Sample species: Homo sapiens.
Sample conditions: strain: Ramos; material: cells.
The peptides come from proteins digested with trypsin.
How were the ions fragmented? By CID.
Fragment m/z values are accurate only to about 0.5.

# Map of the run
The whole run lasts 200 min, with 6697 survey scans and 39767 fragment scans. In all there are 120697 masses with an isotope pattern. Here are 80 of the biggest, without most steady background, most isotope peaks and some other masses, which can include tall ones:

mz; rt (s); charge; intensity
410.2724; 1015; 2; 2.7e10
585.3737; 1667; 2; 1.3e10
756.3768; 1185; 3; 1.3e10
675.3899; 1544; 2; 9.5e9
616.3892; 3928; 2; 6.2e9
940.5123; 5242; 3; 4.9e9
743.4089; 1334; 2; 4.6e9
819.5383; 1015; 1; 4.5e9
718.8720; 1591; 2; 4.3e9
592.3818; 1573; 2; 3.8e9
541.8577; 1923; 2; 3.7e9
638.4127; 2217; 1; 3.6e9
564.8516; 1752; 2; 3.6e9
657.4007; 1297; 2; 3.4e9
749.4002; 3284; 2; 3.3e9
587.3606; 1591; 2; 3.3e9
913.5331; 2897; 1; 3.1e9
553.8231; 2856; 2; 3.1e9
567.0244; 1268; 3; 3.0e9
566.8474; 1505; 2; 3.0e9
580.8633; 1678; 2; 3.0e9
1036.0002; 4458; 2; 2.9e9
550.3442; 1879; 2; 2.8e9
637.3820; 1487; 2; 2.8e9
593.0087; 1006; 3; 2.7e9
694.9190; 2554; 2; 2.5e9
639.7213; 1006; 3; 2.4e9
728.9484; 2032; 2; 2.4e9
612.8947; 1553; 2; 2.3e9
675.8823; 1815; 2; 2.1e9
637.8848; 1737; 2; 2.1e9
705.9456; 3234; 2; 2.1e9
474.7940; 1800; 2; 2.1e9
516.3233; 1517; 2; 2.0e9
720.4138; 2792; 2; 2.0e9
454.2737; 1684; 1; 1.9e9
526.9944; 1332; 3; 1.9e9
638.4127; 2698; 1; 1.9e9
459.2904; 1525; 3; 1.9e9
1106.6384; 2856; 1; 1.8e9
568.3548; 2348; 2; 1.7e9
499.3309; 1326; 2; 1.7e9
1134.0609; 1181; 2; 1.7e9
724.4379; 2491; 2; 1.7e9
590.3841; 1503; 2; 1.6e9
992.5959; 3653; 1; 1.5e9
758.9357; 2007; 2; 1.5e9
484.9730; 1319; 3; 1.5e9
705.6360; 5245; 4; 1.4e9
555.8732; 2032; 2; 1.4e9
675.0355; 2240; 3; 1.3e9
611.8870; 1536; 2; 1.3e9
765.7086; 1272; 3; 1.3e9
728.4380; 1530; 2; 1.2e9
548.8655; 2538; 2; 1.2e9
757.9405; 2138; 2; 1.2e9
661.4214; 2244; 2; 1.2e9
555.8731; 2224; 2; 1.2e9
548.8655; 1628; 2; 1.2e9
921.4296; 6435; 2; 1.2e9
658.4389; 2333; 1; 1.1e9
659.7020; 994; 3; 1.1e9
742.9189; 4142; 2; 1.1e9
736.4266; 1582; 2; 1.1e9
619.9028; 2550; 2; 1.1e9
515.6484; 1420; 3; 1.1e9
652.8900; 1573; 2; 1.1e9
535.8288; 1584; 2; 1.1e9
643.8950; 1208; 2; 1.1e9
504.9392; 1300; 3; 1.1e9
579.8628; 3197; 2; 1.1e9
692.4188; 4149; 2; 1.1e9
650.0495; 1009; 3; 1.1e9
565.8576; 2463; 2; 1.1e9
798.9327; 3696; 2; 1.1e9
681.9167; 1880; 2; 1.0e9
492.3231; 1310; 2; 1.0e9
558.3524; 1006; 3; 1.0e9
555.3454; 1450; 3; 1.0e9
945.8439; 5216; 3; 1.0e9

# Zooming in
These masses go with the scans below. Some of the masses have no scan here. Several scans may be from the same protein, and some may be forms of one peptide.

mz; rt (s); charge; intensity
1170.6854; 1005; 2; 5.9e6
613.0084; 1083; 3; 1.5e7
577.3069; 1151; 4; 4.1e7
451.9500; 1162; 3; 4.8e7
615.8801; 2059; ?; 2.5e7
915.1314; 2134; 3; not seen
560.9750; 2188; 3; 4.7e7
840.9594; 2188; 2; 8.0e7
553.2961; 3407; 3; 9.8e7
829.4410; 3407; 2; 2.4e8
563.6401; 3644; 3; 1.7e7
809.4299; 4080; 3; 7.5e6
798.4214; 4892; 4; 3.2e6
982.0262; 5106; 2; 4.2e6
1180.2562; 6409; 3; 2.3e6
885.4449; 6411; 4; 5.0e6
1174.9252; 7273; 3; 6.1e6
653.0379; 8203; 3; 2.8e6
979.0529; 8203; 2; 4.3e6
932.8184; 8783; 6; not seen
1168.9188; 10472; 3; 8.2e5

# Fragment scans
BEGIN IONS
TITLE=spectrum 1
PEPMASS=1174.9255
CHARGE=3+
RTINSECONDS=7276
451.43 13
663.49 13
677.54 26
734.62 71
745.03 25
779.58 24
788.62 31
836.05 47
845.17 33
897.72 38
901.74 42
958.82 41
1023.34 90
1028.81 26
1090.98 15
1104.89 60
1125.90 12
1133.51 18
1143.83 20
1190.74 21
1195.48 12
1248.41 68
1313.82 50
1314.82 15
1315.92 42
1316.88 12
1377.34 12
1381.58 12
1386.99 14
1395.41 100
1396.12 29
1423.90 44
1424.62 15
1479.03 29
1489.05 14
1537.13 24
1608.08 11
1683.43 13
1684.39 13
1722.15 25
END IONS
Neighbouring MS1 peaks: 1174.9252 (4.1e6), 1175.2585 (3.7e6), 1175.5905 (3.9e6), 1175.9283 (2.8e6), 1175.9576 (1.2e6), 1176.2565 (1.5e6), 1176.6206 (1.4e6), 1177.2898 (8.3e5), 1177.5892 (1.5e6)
Annotation:
451.43: y1
677.54: y3
734.62: y4
1028.81: y6
1143.83: y7
1315.92: y9
1479.03: y10
1608.08: y11
1722.15: y12
1125.90: b4
663.49: b6^2+
1489.05: b7
745.03: b7^2+
788.62: b8^2+
845.17: b9^2+
901.74: b10^2+
958.82: b11^2+
1023.34: b12^2+
1104.89: b13^2+
1133.51: b14^2+
1248.41: b16^2+
1395.41: b18^2+
1423.90: b19^2+
1537.13: b21^2+
1090.98: y16-H2O^2+
897.72: y5 or b2
1190.74: b15^2+ or y18-H2O^2+
1313.82: y20^2+ or b17^2+
1316.88: y9 M+1
Rank 1: [TMTpro]-K[TMTpro]C[Carbamidomethyl]VEEAYSLLNEYGDDMYGPEK[TMTpro] - very high

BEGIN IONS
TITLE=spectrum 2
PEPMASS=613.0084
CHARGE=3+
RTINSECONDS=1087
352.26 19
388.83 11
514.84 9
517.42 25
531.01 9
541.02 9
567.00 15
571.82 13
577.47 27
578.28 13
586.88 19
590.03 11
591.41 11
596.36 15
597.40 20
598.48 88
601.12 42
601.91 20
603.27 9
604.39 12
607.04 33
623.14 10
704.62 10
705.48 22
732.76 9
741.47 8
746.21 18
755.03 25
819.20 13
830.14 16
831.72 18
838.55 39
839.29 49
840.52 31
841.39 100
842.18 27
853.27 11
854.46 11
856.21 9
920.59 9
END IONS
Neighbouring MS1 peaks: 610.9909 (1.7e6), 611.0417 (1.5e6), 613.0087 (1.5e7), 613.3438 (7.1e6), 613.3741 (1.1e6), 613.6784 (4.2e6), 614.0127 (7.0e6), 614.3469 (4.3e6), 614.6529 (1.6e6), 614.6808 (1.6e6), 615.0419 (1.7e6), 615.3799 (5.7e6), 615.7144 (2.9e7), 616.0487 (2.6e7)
Annotation:
705.48: y7
388.83: y8^2+
920.59: y10
352.26: b3^2+
567.00: b8^2+
704.62: b11^2+
755.03: b12^2+
517.42: y11^2+ or y5
607.04: parent-H2O^3+
Rank 1: [TMTpro]-RLETLGSASTSTPGR - very high

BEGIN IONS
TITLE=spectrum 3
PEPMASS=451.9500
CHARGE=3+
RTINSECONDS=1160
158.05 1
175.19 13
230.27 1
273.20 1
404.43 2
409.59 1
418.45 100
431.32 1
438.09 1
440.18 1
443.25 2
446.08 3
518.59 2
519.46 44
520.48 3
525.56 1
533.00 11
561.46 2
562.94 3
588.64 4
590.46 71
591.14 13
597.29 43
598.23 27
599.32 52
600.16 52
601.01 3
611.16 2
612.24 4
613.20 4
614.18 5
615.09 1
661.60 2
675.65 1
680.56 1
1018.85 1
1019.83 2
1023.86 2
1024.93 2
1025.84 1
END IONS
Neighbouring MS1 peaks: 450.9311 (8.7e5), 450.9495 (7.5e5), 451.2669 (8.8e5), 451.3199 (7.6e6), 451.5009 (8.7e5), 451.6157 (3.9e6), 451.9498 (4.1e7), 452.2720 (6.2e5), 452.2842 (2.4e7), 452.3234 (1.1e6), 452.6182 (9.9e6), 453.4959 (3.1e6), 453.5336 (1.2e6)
Annotation: none
Rank 1: not identified

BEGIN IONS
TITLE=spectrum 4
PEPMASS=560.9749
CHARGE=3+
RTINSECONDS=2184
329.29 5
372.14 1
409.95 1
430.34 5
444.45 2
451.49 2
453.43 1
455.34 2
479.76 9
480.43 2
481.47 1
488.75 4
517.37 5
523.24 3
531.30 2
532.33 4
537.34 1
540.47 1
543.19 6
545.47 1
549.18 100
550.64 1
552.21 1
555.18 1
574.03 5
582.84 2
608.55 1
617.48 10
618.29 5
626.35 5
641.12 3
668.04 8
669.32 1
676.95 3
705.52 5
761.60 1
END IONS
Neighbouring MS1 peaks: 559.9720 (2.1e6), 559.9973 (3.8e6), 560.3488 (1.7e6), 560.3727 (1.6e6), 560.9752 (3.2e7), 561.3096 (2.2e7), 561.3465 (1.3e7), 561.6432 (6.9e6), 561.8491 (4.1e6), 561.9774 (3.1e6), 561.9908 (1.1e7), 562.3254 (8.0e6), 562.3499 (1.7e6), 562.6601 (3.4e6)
Compared with scan 2, this peptide measures about 156.10 Da lighter. Recurring here: that scan's y7. Shifted by that mass, divided by the ion's charge: scan 2's b11^2+ to 626.35 (b10^2+ here), b12^2+ to 676.95 (b11^2+ here).
Annotation:
329.29: y3
430.34: y4
705.52: y7
532.33: b8^2+
582.84: b9^2+
626.35: b10^2+
676.95: b11^2+
479.76: b7-H2O^2+
574.03: b9-H2O^2+
617.48: b10-H2O^2+
668.04: b11-H2O^2+
Rank 1: [TMTpro]-LETLGSASTSTPGR - high

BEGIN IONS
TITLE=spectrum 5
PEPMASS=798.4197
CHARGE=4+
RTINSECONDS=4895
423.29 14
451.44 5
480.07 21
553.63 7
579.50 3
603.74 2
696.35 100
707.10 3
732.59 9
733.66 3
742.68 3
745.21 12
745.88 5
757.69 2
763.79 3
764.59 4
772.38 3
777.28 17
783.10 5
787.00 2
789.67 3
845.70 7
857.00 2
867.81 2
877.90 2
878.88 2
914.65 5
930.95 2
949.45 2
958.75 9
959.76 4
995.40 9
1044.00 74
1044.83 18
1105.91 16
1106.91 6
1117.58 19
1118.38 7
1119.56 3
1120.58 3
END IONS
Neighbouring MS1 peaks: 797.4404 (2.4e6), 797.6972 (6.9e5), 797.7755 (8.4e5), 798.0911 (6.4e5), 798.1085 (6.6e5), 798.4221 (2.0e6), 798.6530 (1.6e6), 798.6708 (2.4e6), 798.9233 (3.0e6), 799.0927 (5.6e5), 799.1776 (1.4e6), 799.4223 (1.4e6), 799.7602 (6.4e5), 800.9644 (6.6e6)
Annotation:
995.40: y19^2+
1044.00: y20^2+
696.35: y20^3+
745.21: y21^3+
732.59: b4
845.70: b5
958.75: b6
480.07: b6^2+
1105.91: b7
733.66: b4 M+1
959.76: b6 M+1
Rank 1: [TMTpro]-IGQELLFPPQENVQDAGAPGGHTQNLR - low

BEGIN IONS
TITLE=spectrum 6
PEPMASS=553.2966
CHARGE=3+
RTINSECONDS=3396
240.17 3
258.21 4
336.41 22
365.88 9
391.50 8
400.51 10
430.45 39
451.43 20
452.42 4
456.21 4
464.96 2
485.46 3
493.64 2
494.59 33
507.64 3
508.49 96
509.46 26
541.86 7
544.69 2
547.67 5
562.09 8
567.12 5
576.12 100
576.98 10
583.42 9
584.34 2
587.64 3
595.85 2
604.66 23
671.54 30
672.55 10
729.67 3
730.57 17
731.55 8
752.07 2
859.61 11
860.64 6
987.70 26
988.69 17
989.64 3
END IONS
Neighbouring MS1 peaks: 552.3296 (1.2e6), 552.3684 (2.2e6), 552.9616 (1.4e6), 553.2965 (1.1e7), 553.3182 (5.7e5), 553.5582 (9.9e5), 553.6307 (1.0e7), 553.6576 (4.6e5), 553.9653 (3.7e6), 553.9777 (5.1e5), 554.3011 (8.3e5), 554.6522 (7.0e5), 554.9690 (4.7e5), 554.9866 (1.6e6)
Annotation:
451.43: y1
508.49: y2
671.54: y3
336.41: y3^2+
400.51: y4^2+
464.96: y5^2+
583.42: b2
730.57: b3
365.88: b3^2+
859.61: b4
430.45: b4^2+
987.70: b5
494.59: b5^2+
576.12: b6^2+
604.66: b7^2+
485.46: b5-H2O^2+
452.42: y1 M+1
509.46: y2 M+1
584.34: b2 M+1
672.55: y3 M+1
731.55: b3 M+1
860.64: b4 M+1
988.69: b5 M+1
Rank 1: [TMTpro]-DYFEQYGK[TMTpro] - very high

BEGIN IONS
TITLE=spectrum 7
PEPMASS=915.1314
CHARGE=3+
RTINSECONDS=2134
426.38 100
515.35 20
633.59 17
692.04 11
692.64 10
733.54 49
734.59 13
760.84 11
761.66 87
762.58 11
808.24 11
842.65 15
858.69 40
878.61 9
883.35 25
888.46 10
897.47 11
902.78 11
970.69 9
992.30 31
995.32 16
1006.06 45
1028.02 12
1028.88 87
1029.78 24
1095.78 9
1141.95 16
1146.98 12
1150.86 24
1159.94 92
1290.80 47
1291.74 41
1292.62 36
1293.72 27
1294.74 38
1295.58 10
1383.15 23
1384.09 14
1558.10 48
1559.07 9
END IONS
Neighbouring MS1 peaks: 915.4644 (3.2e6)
Annotation:
426.38: y4
842.65: y9
970.69: y10
992.30: y20^2+
633.59: b3
761.66: b4
1028.88: b7
995.32: b16^2+
1095.78: b19^2+
1159.94: b20^2+
878.61: b14-H2O^2+
1150.86: b20-H2O^2+
858.69: b5 or y17^2+
762.58: b4 M+1
1029.78: b7 M+1
Rank 1: [TMTpro]-SLQQPGLPSQSC[Carbamidomethyl]SVQSSGGQPPGR - high

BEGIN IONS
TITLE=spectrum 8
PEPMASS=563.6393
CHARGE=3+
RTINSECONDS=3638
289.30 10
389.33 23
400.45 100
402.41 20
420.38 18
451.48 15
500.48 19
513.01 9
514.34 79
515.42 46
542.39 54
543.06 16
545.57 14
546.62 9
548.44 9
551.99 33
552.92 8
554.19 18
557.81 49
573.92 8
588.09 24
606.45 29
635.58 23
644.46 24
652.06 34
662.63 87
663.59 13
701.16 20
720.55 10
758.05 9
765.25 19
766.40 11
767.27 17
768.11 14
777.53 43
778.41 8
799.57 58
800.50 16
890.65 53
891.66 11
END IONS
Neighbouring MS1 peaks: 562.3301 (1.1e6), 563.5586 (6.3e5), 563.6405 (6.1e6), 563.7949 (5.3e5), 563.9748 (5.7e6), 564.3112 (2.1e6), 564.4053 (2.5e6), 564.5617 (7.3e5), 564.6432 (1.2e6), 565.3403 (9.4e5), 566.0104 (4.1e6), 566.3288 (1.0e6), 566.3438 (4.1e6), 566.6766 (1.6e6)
Annotation:
289.30: y2
402.41: y3
515.42: y4
662.63: y5
799.57: y6
400.45: y6^2+
542.39: y9^2+
420.38: b1
606.45: b3
720.55: b4
777.53: b5
890.65: b6
514.34: b7^2+
588.09: b8^2+
701.16: b10^2+
758.05: b11^2+
635.58: y11^2+ or b9-H2O^2+
644.46: b9^2+ or y5-H2O
557.81: parent-H2O^3+
663.59: y5 M+1
778.41: b5 M+1
800.50: y6 M+1
891.66: b6 M+1
Rank 1: [TMTpro]-N[Deamidated]GENGIHFLLNR - high

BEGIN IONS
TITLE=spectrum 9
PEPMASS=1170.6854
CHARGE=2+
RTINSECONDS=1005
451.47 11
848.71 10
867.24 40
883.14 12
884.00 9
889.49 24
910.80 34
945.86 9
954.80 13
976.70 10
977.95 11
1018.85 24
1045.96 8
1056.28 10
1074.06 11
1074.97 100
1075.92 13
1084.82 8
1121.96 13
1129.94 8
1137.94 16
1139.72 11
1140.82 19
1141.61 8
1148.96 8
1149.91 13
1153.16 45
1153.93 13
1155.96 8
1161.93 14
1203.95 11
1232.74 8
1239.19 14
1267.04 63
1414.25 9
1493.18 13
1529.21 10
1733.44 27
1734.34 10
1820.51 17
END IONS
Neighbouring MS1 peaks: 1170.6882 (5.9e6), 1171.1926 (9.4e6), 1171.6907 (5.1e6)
Annotation:
451.47: y1
977.95: y5
1074.97: y6
1203.95: y7
1733.44: y9
867.24: y9^2+
1820.51: y10
910.80: y10^2+
1137.94: b5
1267.04: b6
1493.18: b8
945.86: b11^2+
1161.93: parent-H2O^2+
1075.92: y6 M+1
Rank 1: [TMTpro]-SESPK[TMTpro]EPEQLRK[TMTpro] - very high

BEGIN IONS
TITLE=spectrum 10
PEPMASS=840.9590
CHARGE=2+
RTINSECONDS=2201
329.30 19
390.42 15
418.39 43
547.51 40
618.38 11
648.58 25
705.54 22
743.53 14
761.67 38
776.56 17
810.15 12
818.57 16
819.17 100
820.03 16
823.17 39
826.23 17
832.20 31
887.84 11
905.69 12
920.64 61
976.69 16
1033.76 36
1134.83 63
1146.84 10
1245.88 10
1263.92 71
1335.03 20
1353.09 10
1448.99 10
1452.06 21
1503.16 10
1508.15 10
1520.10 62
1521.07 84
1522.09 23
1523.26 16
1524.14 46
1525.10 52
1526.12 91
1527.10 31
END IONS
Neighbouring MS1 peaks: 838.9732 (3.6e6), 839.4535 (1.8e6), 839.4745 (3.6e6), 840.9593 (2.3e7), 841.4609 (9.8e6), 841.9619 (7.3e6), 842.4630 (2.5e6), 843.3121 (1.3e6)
Annotation:
329.30: y3
618.38: y6
705.54: y7
776.56: y8
920.64: y10
1033.76: y11
1134.83: y12
1263.92: y13
418.39: b1
547.51: b2
648.58: b3
761.67: b4
818.57: b5
905.69: b6
976.69: b7
1245.88: y13-H2O
743.53: b4-H2O
887.84: b6-H2O
1146.84: b9-H2O
1335.03: b11-H2O
390.42: a1
832.20: parent-H2O^2+
Rank 1: [TMTpro]-LETLGSASTSTPGR - very high

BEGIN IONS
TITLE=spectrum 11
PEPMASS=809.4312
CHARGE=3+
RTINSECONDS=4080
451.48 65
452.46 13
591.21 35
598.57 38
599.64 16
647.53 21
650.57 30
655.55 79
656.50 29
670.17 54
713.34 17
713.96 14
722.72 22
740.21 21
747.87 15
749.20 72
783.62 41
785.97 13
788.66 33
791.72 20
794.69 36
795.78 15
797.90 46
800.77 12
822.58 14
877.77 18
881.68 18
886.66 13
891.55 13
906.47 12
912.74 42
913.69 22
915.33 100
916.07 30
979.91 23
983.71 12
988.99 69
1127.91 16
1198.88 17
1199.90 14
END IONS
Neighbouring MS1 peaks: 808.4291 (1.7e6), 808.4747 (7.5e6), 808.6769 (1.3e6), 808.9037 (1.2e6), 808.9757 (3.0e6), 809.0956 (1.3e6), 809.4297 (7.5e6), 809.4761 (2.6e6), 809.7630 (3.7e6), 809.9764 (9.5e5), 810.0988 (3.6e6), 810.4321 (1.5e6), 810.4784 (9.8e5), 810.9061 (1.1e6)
Annotation:
451.48: y1
598.57: y2
655.55: y3
783.62: y4
912.74: y5
983.71: y6
1127.91: y8
647.53: b4
794.69: b5
881.68: b6
1198.88: b9
650.57: b10^2+
722.72: b12^2+
822.58: b14^2+
886.66: b15^2+
915.33: b16^2+
591.21: b9-H2O^2+
670.17: b11-H2O^2+
749.20: b13-H2O^2+
877.77: b15-H2O^2+
452.46: y1 M+1
599.64: y2 M+1
656.50: y3 M+1
795.78: b5 M+1
913.69: y5 M+1
1199.90: b9 M+1
Rank 1: [TMTpro]-AVTAFSSTETGSAEQGFK[TMTpro] - very high

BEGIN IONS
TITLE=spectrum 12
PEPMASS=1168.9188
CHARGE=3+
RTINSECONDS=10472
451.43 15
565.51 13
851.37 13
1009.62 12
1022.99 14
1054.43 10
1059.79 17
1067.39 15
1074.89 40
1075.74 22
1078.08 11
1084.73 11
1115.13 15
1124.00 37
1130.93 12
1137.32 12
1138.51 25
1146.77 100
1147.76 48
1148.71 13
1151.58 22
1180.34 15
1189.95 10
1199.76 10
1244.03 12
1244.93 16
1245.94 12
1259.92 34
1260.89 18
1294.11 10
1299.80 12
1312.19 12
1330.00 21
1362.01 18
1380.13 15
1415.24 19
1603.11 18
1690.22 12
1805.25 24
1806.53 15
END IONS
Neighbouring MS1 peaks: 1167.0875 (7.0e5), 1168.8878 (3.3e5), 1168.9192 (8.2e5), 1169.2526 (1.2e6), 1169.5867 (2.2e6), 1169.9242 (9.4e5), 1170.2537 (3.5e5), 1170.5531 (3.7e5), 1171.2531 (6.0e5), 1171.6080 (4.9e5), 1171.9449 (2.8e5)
Annotation:
1146.77: y10
1259.92: y11
851.37: y15^2+
565.51: b2
1074.89: b7
1244.93: b9
1603.11: b12
1690.22: b13
1805.25: b14
1067.39: b17^2+
1124.00: b18^2+
1180.34: b19^2+
1022.99: b16-H2O^2+
1075.74: b7 M+1
1147.76: y10 M+1
1245.94: b9 M+1
1260.89: y11 M+1
Rank 1: [TMTpro]-MEPLGLEGLNMLSDPC[Carbamidomethyl]ALLPDPAVEESFR - high

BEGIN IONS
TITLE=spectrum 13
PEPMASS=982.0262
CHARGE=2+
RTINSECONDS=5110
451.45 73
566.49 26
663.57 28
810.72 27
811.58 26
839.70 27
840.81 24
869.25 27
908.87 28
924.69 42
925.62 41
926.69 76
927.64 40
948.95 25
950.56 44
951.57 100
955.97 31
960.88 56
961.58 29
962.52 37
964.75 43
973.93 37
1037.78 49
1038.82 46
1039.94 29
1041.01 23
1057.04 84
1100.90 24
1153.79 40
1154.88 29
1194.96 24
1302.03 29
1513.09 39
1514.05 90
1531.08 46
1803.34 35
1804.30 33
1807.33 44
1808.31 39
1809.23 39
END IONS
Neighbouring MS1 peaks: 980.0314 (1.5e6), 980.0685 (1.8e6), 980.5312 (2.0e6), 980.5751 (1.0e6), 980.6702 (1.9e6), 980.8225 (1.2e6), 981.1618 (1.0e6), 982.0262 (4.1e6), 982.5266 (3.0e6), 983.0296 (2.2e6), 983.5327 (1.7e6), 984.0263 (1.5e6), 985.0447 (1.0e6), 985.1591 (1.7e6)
Annotation:
451.45: y1
566.49: y2
839.70: y4
926.69: y5
1153.79: y7
663.57: b4
810.72: b5
924.69: b6
1037.78: b7
927.64: y5 M+1
1154.88: y7 M+1
Rank 1: [TMTpro]-EGTAFNISSWDK[TMTpro] - very high

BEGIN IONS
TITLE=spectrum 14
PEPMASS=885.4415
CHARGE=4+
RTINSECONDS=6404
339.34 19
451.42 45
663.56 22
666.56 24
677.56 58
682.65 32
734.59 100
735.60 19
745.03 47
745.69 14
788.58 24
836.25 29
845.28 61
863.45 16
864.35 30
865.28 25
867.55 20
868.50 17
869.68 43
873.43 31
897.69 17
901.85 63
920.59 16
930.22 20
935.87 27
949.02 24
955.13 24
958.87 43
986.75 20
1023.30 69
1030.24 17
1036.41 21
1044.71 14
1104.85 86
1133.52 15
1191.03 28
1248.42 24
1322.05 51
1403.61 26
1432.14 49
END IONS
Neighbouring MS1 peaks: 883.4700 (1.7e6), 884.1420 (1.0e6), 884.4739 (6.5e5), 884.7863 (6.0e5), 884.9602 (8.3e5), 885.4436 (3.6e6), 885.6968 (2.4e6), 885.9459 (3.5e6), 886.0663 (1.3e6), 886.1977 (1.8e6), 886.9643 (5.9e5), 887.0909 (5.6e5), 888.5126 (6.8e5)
Compared with scan 1, this peptide measures about 15.98 Da heavier. The peaks in common include scan 1's b11^2+, b12^2+, b13^2+, b14^2+, b16^2+, y1, y3 and y4. Moved by the same mass, divided by the ion's charge: scan 1's b18^2+ to 1403.61, b19^2+ to 1432.14, y6 to 1044.71.
Annotation:
451.42: y1
677.56: y3
339.34: y3^2+
734.59: y4
1044.71: y6
666.56: y9^2+
663.56: b6^2+
745.03: b7^2+
788.58: b8^2+
845.28: b9^2+
901.85: b10^2+
958.87: b11^2+
1023.30: b12^2+
1104.85: b13^2+
1133.52: b14^2+
1191.03: b15^2+
1248.42: b16^2+
1403.61: b18^2+
1432.14: b19^2+
869.68: y12^2+ or a2
897.69: y5 or b2
1322.05: y20^2+ or b17^2+
735.60: y4 M+1
Rank 1: [TMTpro]-K[TMTpro]C[Carbamidomethyl]VEEAYSLLNEYGDDM[Oxidation]YGPEK[TMTpro] - very high

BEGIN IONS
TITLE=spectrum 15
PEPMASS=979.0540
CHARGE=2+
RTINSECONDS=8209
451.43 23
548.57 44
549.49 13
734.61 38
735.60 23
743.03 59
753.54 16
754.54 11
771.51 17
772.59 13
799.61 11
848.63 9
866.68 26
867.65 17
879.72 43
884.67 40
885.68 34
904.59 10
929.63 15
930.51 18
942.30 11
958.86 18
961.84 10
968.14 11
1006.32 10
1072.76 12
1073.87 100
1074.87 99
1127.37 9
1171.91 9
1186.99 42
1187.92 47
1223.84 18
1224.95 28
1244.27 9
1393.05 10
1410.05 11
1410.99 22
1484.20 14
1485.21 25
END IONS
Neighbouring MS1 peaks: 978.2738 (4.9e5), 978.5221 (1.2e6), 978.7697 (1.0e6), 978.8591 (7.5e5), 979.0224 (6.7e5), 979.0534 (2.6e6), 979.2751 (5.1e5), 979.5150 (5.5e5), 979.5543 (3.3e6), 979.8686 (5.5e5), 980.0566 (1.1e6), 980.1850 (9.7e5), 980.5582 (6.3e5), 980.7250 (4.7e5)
Annotation:
451.43: y1
548.57: y2
734.61: y3
1073.87: y6
1186.99: y7
1484.20: y10
771.51: b8
884.67: b9
1223.84: b12
1410.05: b13
958.86: y5-H2O
753.54: b8-H2O
866.68: b9-H2O
549.49: y2 M+1
735.60: y3 M+1
867.65: b9-H2O M+1
Rank 1: SGSELPSILPEIWPK[TMTpro] - high

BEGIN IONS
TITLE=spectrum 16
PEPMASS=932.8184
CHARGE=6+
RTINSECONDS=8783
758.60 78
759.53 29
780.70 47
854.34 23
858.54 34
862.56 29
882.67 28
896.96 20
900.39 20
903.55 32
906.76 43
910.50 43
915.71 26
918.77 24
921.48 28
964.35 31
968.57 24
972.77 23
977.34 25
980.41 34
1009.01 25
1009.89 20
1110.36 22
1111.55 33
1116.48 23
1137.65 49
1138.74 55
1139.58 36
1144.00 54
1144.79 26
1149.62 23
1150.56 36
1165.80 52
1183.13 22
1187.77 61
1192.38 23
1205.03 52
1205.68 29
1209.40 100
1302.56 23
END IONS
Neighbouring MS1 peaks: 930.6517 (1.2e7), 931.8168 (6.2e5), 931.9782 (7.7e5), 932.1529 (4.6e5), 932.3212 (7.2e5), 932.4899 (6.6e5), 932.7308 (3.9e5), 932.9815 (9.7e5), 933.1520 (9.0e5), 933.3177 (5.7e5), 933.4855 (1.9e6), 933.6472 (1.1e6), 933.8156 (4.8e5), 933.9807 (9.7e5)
Annotation: none
Rank 1: no reliable match

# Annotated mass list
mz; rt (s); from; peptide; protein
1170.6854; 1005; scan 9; [TMTpro]-SESPK[TMTpro]EPEQLRK[TMTpro]; HNRNPA1 (or a close relative)
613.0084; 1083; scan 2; [TMTpro]-RLETLGSASTSTPGR; CDCA5
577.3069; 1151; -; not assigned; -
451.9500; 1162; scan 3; not assigned; -
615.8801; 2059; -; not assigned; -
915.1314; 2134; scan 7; [TMTpro]-SLQQPGLPSQSC[Carbamidomethyl]SVQSSGGQPPGR; CRTC2
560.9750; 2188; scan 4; [TMTpro]-LETLGSASTSTPGR; CDCA5
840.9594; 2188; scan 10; [TMTpro]-LETLGSASTSTPGR; CDCA5
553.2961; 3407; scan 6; [TMTpro]-DYFEQYGK[TMTpro]; HNRNPA1 (or a close relative)
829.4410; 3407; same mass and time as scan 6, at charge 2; [TMTpro]-DYFEQYGK[TMTpro]; HNRNPA1 (or a close relative)
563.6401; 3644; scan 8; [TMTpro]-N[Deamidated]GENGIHFLLNR; GRSF1
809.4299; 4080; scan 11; [TMTpro]-AVTAFSSTETGSAEQGFK[TMTpro]; PRRC2B
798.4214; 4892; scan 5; [TMTpro]-IGQELLFPPQENVQDAGAPGGHTQNLR (uncertain); PRRC2B, if the peptide is right
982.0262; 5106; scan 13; [TMTpro]-EGTAFNISSWDK[TMTpro]; PRRC2B
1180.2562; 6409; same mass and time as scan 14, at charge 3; [TMTpro]-K[TMTpro]C[Carbamidomethyl]VEEAYSLLNEYGDDM[Oxidation]YGPEK[TMTpro]; THUMPD1
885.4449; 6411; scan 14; [TMTpro]-K[TMTpro]C[Carbamidomethyl]VEEAYSLLNEYGDDM[Oxidation]YGPEK[TMTpro]; THUMPD1
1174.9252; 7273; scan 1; [TMTpro]-K[TMTpro]C[Carbamidomethyl]VEEAYSLLNEYGDDMYGPEK[TMTpro]; THUMPD1
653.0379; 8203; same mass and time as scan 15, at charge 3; SGSELPSILPEIWPK[TMTpro]; CDCA5
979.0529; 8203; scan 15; SGSELPSILPEIWPK[TMTpro]; CDCA5
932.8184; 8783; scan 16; not assigned; -
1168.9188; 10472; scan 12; [TMTpro]-MEPLGLEGLNMLSDPC[Carbamidomethyl]ALLPDPAVEESFR; CRTC2

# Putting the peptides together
- Scans 2, 4, 10 and 15: 3 peptides of Sororin (CDCA5, Q96FF9). These scans cover residues 33-47 and 148-162 of its 252 residues.
- Scans 6 and 9: 2 peptides of Heterogeneous nuclear ribonucleoprotein A1 (HNRNPA1, P09651). These scans cover residues 4-15 and 123-130 of its 372 residues. Each could also come from a close relative.
- Scans 7 and 12: 2 peptides of CREB-regulated transcription coactivator 2 (CRTC2, Q53ET0). These scans cover residues 504-527 and 660-688 of its 693 residues.
- Scans 11 and 13: 2 peptides of Protein PRRC2B (PRRC2B, Q5JSZ5). These scans cover residues 893-904 and 1648-1665 of its 2229 residues. Scan 5 may belong here too.